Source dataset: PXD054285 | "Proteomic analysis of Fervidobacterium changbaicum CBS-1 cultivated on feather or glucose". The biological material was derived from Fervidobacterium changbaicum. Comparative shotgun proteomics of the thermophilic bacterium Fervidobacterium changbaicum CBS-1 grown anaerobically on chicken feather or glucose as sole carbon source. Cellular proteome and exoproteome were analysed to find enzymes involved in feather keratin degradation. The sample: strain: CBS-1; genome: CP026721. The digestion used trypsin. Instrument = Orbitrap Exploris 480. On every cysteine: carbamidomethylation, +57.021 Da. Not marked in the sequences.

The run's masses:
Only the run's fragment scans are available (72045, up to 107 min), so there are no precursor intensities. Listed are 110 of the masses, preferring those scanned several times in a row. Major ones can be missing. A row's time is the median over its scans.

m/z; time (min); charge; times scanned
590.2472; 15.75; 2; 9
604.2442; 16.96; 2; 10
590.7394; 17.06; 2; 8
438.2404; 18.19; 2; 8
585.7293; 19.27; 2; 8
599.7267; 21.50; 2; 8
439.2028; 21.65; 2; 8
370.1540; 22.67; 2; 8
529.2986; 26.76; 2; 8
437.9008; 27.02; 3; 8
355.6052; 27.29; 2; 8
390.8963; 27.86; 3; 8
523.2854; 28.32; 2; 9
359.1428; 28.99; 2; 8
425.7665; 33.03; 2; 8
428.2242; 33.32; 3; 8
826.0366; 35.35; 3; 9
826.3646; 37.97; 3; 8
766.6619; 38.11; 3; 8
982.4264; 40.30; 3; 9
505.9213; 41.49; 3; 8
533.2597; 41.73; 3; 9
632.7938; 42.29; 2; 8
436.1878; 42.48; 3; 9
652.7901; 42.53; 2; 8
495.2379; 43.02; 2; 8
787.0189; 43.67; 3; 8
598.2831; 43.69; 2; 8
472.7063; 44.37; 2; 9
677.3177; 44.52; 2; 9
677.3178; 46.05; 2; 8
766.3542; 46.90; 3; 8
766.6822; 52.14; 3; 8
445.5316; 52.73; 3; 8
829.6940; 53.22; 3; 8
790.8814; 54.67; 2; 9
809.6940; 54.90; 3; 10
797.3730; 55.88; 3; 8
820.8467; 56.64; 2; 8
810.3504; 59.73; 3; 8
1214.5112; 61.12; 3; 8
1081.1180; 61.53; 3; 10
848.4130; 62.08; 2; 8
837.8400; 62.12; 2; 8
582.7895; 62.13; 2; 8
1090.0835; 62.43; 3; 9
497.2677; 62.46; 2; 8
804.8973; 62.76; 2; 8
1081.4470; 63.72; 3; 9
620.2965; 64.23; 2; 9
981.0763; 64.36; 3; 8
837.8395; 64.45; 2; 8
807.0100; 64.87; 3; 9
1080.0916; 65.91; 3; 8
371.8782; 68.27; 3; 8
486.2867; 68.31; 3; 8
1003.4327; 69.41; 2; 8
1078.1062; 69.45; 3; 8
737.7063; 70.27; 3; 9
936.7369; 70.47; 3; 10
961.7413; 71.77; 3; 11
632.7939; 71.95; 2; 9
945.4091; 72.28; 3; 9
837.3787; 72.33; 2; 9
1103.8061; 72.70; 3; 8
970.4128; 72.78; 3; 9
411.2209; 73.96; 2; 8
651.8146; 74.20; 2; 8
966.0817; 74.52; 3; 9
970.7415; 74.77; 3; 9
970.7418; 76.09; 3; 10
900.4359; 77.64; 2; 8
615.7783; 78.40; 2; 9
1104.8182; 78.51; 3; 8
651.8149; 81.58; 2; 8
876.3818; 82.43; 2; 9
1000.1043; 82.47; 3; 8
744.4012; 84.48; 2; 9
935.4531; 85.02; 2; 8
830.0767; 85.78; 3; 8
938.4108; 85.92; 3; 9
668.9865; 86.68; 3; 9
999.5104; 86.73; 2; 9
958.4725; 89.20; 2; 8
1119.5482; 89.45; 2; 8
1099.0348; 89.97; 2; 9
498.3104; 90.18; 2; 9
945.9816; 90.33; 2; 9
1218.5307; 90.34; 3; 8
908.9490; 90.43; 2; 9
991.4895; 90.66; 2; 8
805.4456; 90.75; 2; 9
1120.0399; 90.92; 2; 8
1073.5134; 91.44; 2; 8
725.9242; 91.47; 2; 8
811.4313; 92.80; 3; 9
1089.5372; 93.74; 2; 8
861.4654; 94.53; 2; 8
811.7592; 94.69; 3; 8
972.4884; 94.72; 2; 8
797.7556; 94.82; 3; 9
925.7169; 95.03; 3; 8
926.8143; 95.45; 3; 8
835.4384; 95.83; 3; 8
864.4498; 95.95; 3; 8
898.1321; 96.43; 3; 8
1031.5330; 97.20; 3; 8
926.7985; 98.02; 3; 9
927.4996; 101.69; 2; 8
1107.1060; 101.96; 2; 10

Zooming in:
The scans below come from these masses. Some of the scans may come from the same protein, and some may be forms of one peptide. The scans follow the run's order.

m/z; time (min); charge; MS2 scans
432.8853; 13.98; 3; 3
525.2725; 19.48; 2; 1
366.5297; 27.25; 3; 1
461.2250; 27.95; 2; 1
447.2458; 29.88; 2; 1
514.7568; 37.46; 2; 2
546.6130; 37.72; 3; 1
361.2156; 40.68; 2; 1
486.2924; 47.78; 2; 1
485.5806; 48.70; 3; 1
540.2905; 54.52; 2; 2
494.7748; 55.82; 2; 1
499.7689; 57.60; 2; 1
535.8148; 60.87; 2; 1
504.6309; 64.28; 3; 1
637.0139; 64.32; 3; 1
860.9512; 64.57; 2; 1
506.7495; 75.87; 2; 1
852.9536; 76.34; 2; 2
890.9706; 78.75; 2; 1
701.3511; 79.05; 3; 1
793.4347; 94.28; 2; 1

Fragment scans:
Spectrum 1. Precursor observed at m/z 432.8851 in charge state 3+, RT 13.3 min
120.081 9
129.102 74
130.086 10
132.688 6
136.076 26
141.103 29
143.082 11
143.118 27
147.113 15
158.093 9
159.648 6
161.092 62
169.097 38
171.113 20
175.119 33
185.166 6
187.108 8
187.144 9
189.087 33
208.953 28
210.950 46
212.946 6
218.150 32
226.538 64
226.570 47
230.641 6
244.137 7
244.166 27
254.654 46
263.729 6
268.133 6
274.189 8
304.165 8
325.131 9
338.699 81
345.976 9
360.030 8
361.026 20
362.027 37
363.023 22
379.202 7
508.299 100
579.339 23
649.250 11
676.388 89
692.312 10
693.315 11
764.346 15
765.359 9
Peptide: no confident match

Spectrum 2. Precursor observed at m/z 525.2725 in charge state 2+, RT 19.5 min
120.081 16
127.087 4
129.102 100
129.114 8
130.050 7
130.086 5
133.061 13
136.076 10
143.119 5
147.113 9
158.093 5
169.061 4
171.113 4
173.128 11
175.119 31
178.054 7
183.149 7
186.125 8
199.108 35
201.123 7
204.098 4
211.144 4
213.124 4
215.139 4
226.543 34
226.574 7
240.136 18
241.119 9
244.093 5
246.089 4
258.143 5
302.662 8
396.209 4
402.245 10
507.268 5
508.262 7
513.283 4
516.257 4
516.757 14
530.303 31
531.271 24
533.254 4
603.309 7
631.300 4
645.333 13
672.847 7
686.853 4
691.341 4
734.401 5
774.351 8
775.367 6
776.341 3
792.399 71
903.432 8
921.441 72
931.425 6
Peptide: KEFDQINR (0.99)
From: ABC transporter ATP-binding protein (CBS1_03220, A0ABX5QUZ8)
Fragment assignments: 921.441 = y7, 792.399 = y6, 175.119 = y1, 530.303 = y4, 240.136 = b2-H2O, 120.081 = immonium F, 516.757 = prec-NH3^2+, 645.333 = y5, 402.245 = y3, 241.119 = b2-NH3, 903.432 = y7-H2O, 129.114 = immonium R, 775.367 = y6-NH3, 158.093 = y1-NH3, 258.143 = b2, 244.093 = internal-DQ

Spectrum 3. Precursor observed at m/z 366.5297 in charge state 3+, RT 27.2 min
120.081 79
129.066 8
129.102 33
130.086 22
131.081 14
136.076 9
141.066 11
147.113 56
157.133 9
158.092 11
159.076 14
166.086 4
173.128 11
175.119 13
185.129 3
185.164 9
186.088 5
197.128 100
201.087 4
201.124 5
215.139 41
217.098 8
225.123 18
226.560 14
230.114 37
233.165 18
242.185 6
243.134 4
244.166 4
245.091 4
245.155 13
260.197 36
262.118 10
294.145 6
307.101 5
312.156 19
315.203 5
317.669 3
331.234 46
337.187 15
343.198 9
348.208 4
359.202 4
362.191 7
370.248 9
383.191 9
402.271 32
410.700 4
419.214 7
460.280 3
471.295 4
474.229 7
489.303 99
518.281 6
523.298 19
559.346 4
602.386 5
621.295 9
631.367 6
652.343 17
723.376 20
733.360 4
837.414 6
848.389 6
Peptide: LFNAEGYKR (0.99)
From: ABC transporter ATP-binding protein (CBS1_03220, A0ABX5QUZ8)
Fragment assignments: 120.081 = immonium F, 723.376 = y6, 523.298 = y4, 233.165 = a2, 652.343 = y5, 175.119 = y1, 158.092 = y1-NH3, 136.076 = immonium Y, 362.191 = y6^2+, 419.214 = y7^2+, 837.414 = y7, 410.700 = y7-NH3^2+, 317.669 = y5-H2O^2+
Another precursor seems to contribute: ELSAALK (2+, m/z 366.22): 147.113 = y1, 243.134 = b2, 260.197 = y2, 331.234 = y3, 402.271 = y4, 489.303 = y5, 602.386 = y6

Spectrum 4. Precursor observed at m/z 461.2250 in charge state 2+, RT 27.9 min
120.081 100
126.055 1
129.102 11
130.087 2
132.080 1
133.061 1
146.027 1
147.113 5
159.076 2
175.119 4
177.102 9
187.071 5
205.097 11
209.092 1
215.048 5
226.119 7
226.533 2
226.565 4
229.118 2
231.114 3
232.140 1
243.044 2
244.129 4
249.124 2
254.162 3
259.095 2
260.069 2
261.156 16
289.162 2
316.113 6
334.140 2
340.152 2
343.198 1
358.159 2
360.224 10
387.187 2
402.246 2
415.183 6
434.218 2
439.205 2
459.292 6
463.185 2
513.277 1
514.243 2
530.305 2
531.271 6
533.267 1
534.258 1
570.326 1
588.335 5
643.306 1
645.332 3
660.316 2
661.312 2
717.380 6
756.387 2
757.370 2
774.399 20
Relative to scan 2, this peptide measures about 128.10 Da lighter. Recurring here: scan 2's y1, y3, y4 and y5.
Peptide: EFDQINR (0.95)
From: ABC transporter ATP-binding protein (CBS1_03220, A0ABX5QUZ8)
Fragment assignments: 120.081 = immonium F, 175.119 = y1, 645.332 = y5, 289.162 = y2, 249.124 = a2, 402.246 = y3, 530.305 = y4, 513.277 = y4-NH3
Another precursor seems to contribute: FGEEVVNK (2+, m/z 461.24): 147.113 = y1, 205.097 = b2, 261.156 = y2, 334.140 = b3, 360.224 = y3, 459.292 = y4, 463.185 = b4, 588.335 = y5, 717.380 = y6, 774.399 = y7

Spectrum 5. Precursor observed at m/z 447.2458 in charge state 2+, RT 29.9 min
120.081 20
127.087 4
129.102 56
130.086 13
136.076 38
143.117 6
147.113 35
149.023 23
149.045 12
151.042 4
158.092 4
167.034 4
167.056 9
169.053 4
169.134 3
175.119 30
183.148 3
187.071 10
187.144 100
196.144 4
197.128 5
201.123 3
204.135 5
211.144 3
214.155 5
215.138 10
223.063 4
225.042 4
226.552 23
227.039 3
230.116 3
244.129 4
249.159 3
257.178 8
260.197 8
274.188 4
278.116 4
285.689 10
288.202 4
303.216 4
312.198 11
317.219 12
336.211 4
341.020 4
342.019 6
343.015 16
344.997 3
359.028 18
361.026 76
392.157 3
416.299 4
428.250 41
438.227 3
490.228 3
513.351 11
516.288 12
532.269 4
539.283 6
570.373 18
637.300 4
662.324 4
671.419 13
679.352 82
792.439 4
Peptide: TIYNNLR (0.80)
From: Ribosomal RNA small subunit methyltransferase A (rsmA, A0ABX5QPF6), if the peptide is right
Fragment assignments: 187.144 = a2, 679.352 = y5, 136.076 = immonium Y, 175.119 = y1, 516.288 = y4, 215.138 = b2, 197.128 = b2-H2O, 662.324 = y5-NH3, 158.092 = y1-NH3, 792.439 = y6, 288.202 = y2, 392.157 = internal-YNN

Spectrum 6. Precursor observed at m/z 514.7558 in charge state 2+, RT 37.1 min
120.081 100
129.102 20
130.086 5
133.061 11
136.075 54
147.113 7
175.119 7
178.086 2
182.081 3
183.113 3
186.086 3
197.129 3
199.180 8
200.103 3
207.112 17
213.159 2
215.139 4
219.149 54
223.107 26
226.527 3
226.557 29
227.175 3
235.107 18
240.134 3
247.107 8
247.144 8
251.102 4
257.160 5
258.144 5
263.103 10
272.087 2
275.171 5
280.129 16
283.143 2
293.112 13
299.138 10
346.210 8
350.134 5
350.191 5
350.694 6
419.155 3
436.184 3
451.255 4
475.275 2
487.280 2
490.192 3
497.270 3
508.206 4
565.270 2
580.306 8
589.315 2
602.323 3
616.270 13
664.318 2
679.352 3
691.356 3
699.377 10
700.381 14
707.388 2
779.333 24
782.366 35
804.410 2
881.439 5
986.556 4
Peptide: FVSDSFAQK (0.99)
From: Ribosomal RNA small subunit methyltransferase A (rsmA, A0ABX5QPF6)
Fragment assignments: 120.081 = immonium F, 219.149 = a2, 782.366 = y7, 129.102 = y1-H2O, 346.210 = y3, 247.144 = b2, 580.306 = y5, 147.113 = y1, 275.171 = y2, 130.086 = y1-NH3, 881.439 = y8, 350.134 = internal-DSF, 257.160 = y2-H2O, 258.144 = y2-NH3

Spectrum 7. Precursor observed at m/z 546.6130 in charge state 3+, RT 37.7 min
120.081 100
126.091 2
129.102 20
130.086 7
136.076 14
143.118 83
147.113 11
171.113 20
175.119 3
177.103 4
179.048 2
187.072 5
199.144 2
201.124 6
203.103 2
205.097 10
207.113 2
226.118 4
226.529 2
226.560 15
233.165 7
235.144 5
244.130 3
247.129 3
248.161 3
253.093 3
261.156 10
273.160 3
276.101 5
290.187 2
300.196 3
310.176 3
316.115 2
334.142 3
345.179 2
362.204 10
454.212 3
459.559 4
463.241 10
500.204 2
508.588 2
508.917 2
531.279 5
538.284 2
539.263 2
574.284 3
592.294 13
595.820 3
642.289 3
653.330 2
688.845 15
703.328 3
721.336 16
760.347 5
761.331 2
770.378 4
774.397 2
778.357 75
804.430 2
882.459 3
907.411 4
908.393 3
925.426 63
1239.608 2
Peptide: LFHDEISEKEVYK picked at isotope +1 (0.90)
From: ABC transporter ATP-binding protein (CBS1_03220, A0ABX5QUZ8)
Fragment assignments: 120.081 = immonium F, 129.102 = y1-H2O, 688.845 = y11^2+, 136.076 = immonium Y, 147.113 = y1, 261.156 = b2, 233.165 = a2, 130.086 = y1-NH3, 459.559 = y11^3+, 642.289 = b5, 310.176 = y2, 882.459 = y7, 345.179 = internal-SEK, 1239.608 = y10, 538.284 = y4

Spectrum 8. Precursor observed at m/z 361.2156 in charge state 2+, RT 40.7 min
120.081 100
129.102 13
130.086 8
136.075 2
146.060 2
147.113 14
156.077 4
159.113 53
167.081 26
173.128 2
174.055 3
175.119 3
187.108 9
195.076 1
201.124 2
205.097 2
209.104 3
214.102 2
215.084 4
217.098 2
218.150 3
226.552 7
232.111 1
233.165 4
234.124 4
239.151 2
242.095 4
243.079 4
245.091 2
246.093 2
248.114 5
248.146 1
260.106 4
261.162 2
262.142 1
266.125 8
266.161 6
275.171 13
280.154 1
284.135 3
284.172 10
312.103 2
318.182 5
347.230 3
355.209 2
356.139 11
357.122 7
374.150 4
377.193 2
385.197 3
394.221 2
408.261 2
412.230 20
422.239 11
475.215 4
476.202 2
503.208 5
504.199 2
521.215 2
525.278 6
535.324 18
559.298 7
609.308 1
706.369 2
Peptide: SVLFGAK (0.95)
From: ABC transporter ATP-binding protein (CBS1_03220, A0ABX5QUZ8)
Fragment assignments: 120.081 = immonium F, 159.113 = a2, 535.324 = y5, 147.113 = y1, 129.102 = y1-H2O, 275.171 = y3, 422.239 = y4, 187.108 = b2, 130.086 = y1-NH3, 318.182 = internal-LFG, 233.165 = internal-LF-CO, 218.150 = y2, 201.124 = y2-NH3, 205.097 = internal-FG, 261.162 = internal-LF
Another precursor seems to contribute: QMNFFGAHK (3+, m/z 360.51): 260.106 = b2, 284.172 = y2, 355.209 = y3, 374.150 = b3, 412.230 = y4, 521.215 = b4, 559.298 = y5, 706.369 = y6

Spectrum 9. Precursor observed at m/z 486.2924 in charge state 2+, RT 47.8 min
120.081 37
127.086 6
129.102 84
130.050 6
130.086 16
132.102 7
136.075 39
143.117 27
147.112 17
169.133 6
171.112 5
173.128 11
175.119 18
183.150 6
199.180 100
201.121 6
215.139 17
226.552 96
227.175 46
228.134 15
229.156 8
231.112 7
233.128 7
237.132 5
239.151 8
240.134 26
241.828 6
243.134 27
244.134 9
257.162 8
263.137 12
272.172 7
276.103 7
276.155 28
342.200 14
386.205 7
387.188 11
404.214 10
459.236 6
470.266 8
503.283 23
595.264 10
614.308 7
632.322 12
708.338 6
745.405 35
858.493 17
Peptide: LIIENIEK (0.99)
Fragment assignments: 199.180 = a2, 129.102 = y1-H2O, 227.175 = b2, 745.405 = y6, 276.155 = y2, 503.283 = y4, 858.493 = y7, 147.112 = y1, 130.086 = y1-NH3, 632.322 = y5, 614.308 = y5-H2O

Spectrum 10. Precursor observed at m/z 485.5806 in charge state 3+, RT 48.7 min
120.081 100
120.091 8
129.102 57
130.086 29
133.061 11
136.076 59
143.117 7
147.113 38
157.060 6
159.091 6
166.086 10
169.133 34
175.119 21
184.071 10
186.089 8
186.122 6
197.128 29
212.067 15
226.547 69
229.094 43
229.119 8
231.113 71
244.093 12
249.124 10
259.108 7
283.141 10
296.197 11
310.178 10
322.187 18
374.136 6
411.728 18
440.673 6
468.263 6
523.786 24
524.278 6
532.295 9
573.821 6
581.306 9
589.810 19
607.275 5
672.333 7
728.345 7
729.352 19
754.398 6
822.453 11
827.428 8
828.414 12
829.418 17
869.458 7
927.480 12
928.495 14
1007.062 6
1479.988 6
Peptide: EFDQINRELYK (0.99)
From: ABC transporter ATP-binding protein (CBS1_03220, A0ABX5QUZ8)
Fragment assignments: 120.081 = immonium F, 136.076 = immonium Y, 129.102 = y1-H2O, 147.113 = y1, 130.086 = y1-NH3, 523.786 = y8-NH3^2+, 589.810 = y9^2+, 411.728 = y6^2+, 822.453 = y6, 310.178 = y2, 249.124 = a2, 581.306 = y9-NH3^2+, 532.295 = y8^2+, 259.108 = b2-H2O, 374.136 = b3-H2O, 468.263 = y7^2+

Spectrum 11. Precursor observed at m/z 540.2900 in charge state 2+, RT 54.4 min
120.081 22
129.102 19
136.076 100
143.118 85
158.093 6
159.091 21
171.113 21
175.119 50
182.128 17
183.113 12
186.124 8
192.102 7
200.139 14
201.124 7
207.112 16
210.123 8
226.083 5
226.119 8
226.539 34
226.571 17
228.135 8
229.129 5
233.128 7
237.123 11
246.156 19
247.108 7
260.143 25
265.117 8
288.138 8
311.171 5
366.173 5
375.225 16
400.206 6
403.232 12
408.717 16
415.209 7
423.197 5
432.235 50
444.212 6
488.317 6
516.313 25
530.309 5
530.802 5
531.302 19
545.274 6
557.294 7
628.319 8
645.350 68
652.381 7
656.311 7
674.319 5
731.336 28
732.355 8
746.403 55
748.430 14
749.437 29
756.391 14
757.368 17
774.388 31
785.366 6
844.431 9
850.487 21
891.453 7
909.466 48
Peptide: GIYTEIVER (0.99)
From: ABC transporter ATP-binding protein (CBS1_03220, A0ABX5QUZ8)
Fragment assignments: 136.076 = immonium Y, 143.118 = a2, 645.350 = y5, 746.403 = y6, 175.119 = y1, 909.466 = y7, 516.313 = y4, 171.113 = b2, 403.232 = y3, 237.123 = internal-YT-CO, 265.117 = internal-YT, 891.453 = y7-H2O, 247.108 = internal-YT-H2O, 158.093 = y1-NH3

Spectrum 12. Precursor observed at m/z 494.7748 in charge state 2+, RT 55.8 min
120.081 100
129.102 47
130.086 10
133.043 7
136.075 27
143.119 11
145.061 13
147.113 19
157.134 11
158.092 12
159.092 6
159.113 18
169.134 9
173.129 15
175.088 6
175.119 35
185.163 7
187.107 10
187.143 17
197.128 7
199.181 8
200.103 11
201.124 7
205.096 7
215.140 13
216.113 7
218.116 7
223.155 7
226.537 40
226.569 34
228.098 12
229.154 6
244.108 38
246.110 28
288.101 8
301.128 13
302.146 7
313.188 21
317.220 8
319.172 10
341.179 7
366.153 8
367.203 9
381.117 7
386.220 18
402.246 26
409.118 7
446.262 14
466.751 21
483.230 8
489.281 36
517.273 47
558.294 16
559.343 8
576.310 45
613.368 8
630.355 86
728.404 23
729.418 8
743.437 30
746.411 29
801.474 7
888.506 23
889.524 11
Peptide: SGTLLDNIR (0.99)
From: ABC transporter ATP-binding protein (CBS1_03220, A0ABX5QUZ8)
Fragment assignments: 630.355 = y5, 517.273 = y4, 175.119 = y1, 743.437 = y6, 246.110 = b3, 402.246 = y3, 145.061 = b2, 158.092 = y1-NH3, 228.098 = b3-H2O, 341.179 = b4-H2O, 218.116 = a3

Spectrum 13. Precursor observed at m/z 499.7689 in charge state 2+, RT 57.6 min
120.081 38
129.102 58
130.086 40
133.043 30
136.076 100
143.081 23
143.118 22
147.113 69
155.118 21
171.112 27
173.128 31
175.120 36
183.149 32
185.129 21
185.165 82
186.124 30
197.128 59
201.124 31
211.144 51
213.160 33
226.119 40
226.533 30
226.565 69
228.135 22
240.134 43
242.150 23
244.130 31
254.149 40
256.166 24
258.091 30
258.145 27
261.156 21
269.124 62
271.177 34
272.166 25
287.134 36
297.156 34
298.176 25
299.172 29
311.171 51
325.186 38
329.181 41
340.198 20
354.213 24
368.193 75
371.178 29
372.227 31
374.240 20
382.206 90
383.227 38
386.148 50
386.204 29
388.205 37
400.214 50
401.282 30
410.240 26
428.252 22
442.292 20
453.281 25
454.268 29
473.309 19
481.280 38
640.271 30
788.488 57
Peptide: (pyro)-QLYDHVLK (0.90)
From: ABC transporter ATP-binding protein (CBS1_03220, A0ABX5QUZ8)
Fragment assignments: 136.076 = immonium Y, 147.113 = y1, 197.128 = a2, 129.102 = y1-H2O, 130.086 = y1-NH3, 640.271 = b5

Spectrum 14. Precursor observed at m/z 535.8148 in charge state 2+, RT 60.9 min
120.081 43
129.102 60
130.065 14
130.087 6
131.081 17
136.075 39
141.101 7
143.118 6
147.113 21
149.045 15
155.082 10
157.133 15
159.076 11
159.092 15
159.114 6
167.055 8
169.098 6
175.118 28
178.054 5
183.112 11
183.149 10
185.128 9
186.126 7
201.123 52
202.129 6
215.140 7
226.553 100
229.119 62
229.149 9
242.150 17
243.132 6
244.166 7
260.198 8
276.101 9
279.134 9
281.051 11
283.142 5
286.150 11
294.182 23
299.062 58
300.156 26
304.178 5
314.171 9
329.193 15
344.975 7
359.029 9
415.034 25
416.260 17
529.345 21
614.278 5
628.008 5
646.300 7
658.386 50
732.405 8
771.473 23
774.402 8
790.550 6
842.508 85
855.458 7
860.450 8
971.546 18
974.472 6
Peptide: VEALEIIQR (0.99)
From: ABC transporter ATP-binding protein (CBS1_03220, A0ABX5QUZ8)
Fragment assignments: 842.508 = y7, 229.119 = b2, 201.123 = a2, 658.386 = y5, 175.118 = y1, 300.156 = b3, 771.473 = y6, 529.345 = y4, 971.546 = y8, 416.260 = y3, 286.150 = y2-NH3, 314.171 = internal-EAL

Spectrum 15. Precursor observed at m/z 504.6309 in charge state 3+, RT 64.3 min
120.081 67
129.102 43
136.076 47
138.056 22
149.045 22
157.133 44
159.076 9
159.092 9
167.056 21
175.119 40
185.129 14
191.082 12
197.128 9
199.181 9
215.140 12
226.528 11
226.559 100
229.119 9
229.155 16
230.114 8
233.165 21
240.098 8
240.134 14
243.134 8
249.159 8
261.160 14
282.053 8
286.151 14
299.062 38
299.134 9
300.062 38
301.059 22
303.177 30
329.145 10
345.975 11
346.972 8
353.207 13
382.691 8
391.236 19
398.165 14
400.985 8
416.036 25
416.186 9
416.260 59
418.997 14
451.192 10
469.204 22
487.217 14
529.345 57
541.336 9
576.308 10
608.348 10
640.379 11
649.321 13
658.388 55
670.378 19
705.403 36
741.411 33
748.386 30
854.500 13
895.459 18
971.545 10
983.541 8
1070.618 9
Against scan 14, the neutral mass is about 441.26 Da heavier. The peaks in common include that scan's y1, y3, y4, y5 and y8. Moved by the same mass: scan 14's b2 to 670.378 (b6 here), b3 to 741.411 (b7 here).
Peptide: ALEKVEALEIIQR (0.99)
From: ABC transporter ATP-binding protein (CBS1_03220, A0ABX5QUZ8)
Fragment assignments: 416.260 = y3, 529.345 = y4, 658.388 = y5, 157.133 = a2, 175.119 = y1, 741.411 = b7, 303.177 = y2, 670.378 = b6, 185.129 = b2, 286.151 = y2-NH3, 854.500 = b8, 640.379 = y5-H2O, 971.545 = y8, 1070.618 = y9, 541.336 = b5, 983.541 = b9

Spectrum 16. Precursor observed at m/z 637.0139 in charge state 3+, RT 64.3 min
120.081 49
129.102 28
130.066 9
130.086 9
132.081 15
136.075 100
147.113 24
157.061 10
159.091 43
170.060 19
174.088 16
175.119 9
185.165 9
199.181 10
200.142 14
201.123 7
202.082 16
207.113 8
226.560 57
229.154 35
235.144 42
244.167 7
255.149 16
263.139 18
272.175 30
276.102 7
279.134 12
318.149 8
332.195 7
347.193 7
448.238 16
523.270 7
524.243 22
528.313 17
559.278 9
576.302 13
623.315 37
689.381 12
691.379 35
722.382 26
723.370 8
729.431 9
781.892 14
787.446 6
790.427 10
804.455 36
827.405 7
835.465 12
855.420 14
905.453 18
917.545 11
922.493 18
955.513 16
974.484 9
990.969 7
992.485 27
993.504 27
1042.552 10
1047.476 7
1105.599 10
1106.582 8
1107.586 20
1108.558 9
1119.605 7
Peptide: KAINTYILSDTLQTAEK (0.99)
From: ABC transporter ATP-binding protein (CBS1_03220, A0ABX5QUZ8)
Fragment assignments: 136.075 = immonium Y, 804.455 = b7, 691.379 = b6, 129.102 = y1-H2O, 992.485 = y9, 722.382 = b13-H2O^2+, 147.113 = y1, 905.453 = y8, 528.313 = b5, 448.238 = y4, 200.142 = b2, 576.302 = y5, 689.381 = y6, 917.545 = b8, 790.427 = y7, 130.066 = y2-NH3^2+, 974.484 = y9-H2O, 130.086 = y1-NH3, 559.278 = y5-NH3, 347.193 = y3, 1119.605 = b10, 787.446 = b7-NH3
Another precursor seems to contribute: NSFGFGGHNASLVVGRYE (3+, m/z 637.64): 202.082 = b2, 524.243 = y4, 623.315 = y5, 835.465 = y7, 922.493 = y8

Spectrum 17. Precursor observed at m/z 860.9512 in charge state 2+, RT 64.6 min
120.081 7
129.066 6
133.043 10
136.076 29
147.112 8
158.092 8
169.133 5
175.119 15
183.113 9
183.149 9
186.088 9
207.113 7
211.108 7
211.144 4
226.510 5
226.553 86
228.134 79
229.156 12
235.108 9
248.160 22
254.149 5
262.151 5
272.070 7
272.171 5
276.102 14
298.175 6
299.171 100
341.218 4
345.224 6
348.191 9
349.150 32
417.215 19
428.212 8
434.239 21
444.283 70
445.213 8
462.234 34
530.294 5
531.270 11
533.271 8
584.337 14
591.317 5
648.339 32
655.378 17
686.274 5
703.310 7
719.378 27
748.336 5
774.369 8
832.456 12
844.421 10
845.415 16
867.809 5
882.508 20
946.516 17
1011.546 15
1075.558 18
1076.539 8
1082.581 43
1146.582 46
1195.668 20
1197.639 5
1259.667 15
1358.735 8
Peptide: INAYIAENLAGM(ox)PVTK (0.99)
From: ABC transporter ATP-binding protein (CBS1_03220, A0ABX5QUZ8)
Fragment assignments: 299.171 = b3, 228.134 = b2, 444.283 = y4, 1146.582 = y11, 1082.581 = y11-CH4SO, 462.234 = b4, 349.150 = internal-NAY, 648.339 = y6, 136.076 = immonium Y, 719.378 = y7, 248.160 = y2, 434.239 = a4, 882.508 = y9-CH4SO, 1195.668 = y12-CH4SO, 1075.558 = y10, 946.516 = y9, 655.378 = y7-CH4SO, 1259.667 = y12, 1011.546 = y10-CH4SO, 276.102 = internal-AGM(ox), 584.337 = y6-CH4SO, 832.456 = y8, 235.108 = internal-AY, 348.191 = internal-AYI, 186.088 = internal-NA, 1358.735 = y13-CH4SO, 147.112 = y1, 158.092 = internal-NA-CO, 428.212 = internal-IAEN, 445.213 = b4-NH3, 207.113 = internal-AY-CO, 211.108 = b2-NH3, 298.175 = internal-PVT, 129.066 = internal-AG, 591.317 = y5

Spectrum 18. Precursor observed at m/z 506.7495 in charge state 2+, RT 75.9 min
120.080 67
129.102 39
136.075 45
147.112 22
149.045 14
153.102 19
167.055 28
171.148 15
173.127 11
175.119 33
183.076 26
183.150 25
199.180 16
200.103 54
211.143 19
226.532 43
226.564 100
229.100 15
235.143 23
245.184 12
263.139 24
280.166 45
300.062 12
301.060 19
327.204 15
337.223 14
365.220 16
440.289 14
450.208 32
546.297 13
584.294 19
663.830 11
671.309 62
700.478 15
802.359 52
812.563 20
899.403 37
Peptide: LPMSFFDR (0.98)
From: ABC transporter ATP-binding protein (CBS1_03220, A0ABX5QUZ8)
Fragment assignments: 120.080 = immonium F, 671.309 = y5, 802.359 = y6, 899.403 = y7, 175.119 = y1, 450.208 = y7^2+, 183.150 = a2, 584.294 = y4, 211.143 = b2

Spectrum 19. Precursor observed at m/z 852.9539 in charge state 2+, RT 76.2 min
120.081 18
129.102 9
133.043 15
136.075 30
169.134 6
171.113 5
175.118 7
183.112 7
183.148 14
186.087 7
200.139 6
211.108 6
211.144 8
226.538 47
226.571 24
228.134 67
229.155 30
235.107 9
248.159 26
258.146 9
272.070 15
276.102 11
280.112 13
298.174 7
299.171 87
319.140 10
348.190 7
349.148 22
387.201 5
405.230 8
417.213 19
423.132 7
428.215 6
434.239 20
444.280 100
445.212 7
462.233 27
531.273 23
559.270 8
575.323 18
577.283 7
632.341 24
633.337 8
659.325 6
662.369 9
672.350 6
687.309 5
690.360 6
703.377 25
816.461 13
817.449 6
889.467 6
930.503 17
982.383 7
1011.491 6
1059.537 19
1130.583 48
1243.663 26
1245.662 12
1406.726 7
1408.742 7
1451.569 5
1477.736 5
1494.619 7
Relative to scan 17, this peptide measures about 15.99 Da lighter. Shared peaks include scan 17's b2, b3, b4, y2 and y4. Moved by the same mass: that scan's y6 to 632.341, y7 to 703.377, y8 to 816.461, y9 to 930.503, y12 to 1243.663.
Peptide: INAYIAENLAGMPVTK (0.99)
From: ABC transporter ATP-binding protein (CBS1_03220, A0ABX5QUZ8)
Fragment assignments: 444.280 = y4, 299.171 = b3, 228.134 = b2, 1130.583 = b11, 136.075 = immonium Y, 462.233 = b4, 1243.663 = y12, 248.159 = y2, 703.377 = y7, 632.341 = y6, 349.148 = internal-NAY, 434.239 = a4, 1059.537 = y10, 930.503 = y9, 816.461 = y8, 129.102 = y1-H2O, 235.107 = internal-AY, 298.174 = internal-PVT, 1406.726 = y13, 348.190 = internal-AYI, 186.087 = internal-NA, 211.108 = b2-NH3, 428.215 = internal-IAEN, 200.139 = a2

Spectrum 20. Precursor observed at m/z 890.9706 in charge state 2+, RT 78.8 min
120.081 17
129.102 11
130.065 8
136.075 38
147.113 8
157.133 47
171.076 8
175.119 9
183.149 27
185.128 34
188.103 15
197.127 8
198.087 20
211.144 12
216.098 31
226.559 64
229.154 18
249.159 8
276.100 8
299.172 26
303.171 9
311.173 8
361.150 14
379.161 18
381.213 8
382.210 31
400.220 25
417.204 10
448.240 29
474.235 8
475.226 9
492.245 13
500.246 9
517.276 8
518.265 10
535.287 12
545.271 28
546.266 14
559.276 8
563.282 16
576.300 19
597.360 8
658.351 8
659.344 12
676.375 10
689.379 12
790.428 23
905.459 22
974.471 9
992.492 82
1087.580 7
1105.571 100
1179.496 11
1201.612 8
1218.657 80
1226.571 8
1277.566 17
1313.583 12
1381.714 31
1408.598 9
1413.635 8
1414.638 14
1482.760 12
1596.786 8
Compared with scan 16, this peptide measures about 128.09 Da lighter. Recurring here: scan 16's y1, y4, y5, y6, y7, y8 and y9. Moved by the same mass: that scan's b5 to 400.220 (b4 here), b6 to 563.282 (b5 here), b7 to 676.375 (b6 here).
Peptide: AINTYILSDTLQTAEK (0.99)
From: ABC transporter ATP-binding protein (CBS1_03220, A0ABX5QUZ8)
Fragment assignments: 1105.571 = y10, 992.492 = y9, 1218.657 = y11, 157.133 = a2, 136.075 = immonium Y, 185.128 = b2, 216.098 = internal-NT, 382.210 = b4-H2O, 1381.714 = y12, 448.240 = y4, 545.271 = b5-H2O, 299.172 = b3, 400.220 = b4, 790.428 = y7, 905.459 = y8, 198.087 = internal-NT-H2O, 576.300 = y5, 379.161 = internal-NTY, 563.282 = b5, 188.103 = internal-NT-CO, 361.150 = internal-NTY-H2O, 546.266 = b5-NH3, 492.245 = internal-INTY, 689.379 = y6, 1482.760 = y13, 535.287 = a5, 659.344 = b6-NH3, 129.102 = y1-H2O, 676.375 = b6, 974.471 = b9-NH3, 1596.786 = y14, 1201.612 = y11-NH3, 658.351 = b6-H2O, 147.113 = y1, 559.276 = y5-NH3, 1087.580 = y10-H2O

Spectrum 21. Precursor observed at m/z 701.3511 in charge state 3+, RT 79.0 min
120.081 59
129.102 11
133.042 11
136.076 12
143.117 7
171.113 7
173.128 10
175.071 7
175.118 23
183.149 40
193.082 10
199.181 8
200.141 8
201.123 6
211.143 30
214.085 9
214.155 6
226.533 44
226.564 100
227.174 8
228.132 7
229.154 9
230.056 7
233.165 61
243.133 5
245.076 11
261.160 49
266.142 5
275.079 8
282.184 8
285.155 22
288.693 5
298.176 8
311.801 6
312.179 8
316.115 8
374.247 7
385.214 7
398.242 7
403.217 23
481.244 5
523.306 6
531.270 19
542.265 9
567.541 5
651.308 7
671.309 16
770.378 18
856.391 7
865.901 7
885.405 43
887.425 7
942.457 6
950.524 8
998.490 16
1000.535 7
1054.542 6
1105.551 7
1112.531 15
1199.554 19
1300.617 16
Peptide: IFILDEATSNIDVETEHR (0.99)
From: ABC transporter ATP-binding protein (CBS1_03220, A0ABX5QUZ8)
Fragment assignments: 233.165 = a2, 120.081 = immonium F, 261.160 = b2, 885.405 = y7, 175.118 = y1, 1199.554 = y10, 770.378 = y6, 998.490 = y8, 671.309 = y5, 1300.617 = y11, 1112.531 = y9, 542.265 = y4, 316.115 = internal-DEA, 312.179 = y2, 374.247 = b3, 856.391 = y15-NH3^2+

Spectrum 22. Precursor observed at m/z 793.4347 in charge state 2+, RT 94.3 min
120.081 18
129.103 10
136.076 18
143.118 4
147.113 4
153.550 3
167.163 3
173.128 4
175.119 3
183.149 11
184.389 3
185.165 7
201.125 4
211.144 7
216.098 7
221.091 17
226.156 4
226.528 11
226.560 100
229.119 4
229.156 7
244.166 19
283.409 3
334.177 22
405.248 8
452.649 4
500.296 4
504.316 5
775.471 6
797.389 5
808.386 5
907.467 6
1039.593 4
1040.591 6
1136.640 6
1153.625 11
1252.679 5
Peptide: YGLVNTYTGLFLPK (0.99)
From: Carbohydrate ABC transporter permease (CBS1_05485, A0ABX5QSZ6)
Fragment assignments: 334.177 = b3, 244.166 = y2, 136.076 = immonium Y, 120.081 = immonium F, 221.091 = b2, 1153.625 = y10, 129.103 = y1-H2O, 775.471 = y7, 504.316 = y4, 1252.679 = y11, 1039.593 = y9, 226.156 = y2-H2O, 147.113 = y1

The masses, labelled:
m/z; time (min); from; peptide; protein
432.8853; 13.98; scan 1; no label; -
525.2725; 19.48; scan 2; KEFDQINR; ABC transporter ATP-binding protein (A0ABX5QUZ8)
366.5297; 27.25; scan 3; LFNAEGYKR; ABC transporter ATP-binding protein (A0ABX5QUZ8)
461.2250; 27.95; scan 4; EFDQINR; ABC transporter ATP-binding protein (A0ABX5QUZ8)
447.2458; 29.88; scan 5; TIYNNLR (uncertain); rsmA, if the peptide is right
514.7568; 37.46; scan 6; FVSDSFAQK; rsmA
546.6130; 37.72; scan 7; LFHDEISEKEVYK picked at isotope +1; ABC transporter ATP-binding protein (A0ABX5QUZ8)
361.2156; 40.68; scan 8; SVLFGAK; ABC transporter ATP-binding protein (A0ABX5QUZ8)
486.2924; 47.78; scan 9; LIIENIEK; -
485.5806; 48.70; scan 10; EFDQINRELYK; ABC transporter ATP-binding protein (A0ABX5QUZ8)
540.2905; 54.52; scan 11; GIYTEIVER; ABC transporter ATP-binding protein (A0ABX5QUZ8)
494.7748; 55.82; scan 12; SGTLLDNIR; ABC transporter ATP-binding protein (A0ABX5QUZ8)
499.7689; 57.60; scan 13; (pyro)-QLYDHVLK; ABC transporter ATP-binding protein (A0ABX5QUZ8)
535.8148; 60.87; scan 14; VEALEIIQR; ABC transporter ATP-binding protein (A0ABX5QUZ8)
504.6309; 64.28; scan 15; ALEKVEALEIIQR; ABC transporter ATP-binding protein (A0ABX5QUZ8)
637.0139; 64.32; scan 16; KAINTYILSDTLQTAEK; ABC transporter ATP-binding protein (A0ABX5QUZ8)
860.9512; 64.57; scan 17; INAYIAENLAGM(ox)PVTK; ABC transporter ATP-binding protein (A0ABX5QUZ8)
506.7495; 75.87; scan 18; LPMSFFDR; ABC transporter ATP-binding protein (A0ABX5QUZ8)
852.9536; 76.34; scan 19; INAYIAENLAGMPVTK; ABC transporter ATP-binding protein (A0ABX5QUZ8)
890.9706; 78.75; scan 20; AINTYILSDTLQTAEK; ABC transporter ATP-binding protein (A0ABX5QUZ8)
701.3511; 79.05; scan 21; IFILDEATSNIDVETEHR; ABC transporter ATP-binding protein (A0ABX5QUZ8)
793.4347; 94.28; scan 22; YGLVNTYTGLFLPK; Carbohydrate ABC transporter permease (A0ABX5QSZ6)

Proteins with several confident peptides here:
- Scans 2, 3, 4, 7, 8, 10, 11, 12, 13, 14, 15, 16, 17, 18, 19, 20 and 21: 16 peptides of ABC transporter ATP-binding protein (CBS1_03220, A0ABX5QUZ8). These scans cover residues 51-67, 110-125, 210-246, 437-471, 475-483 and 500-524 of its 592 residues.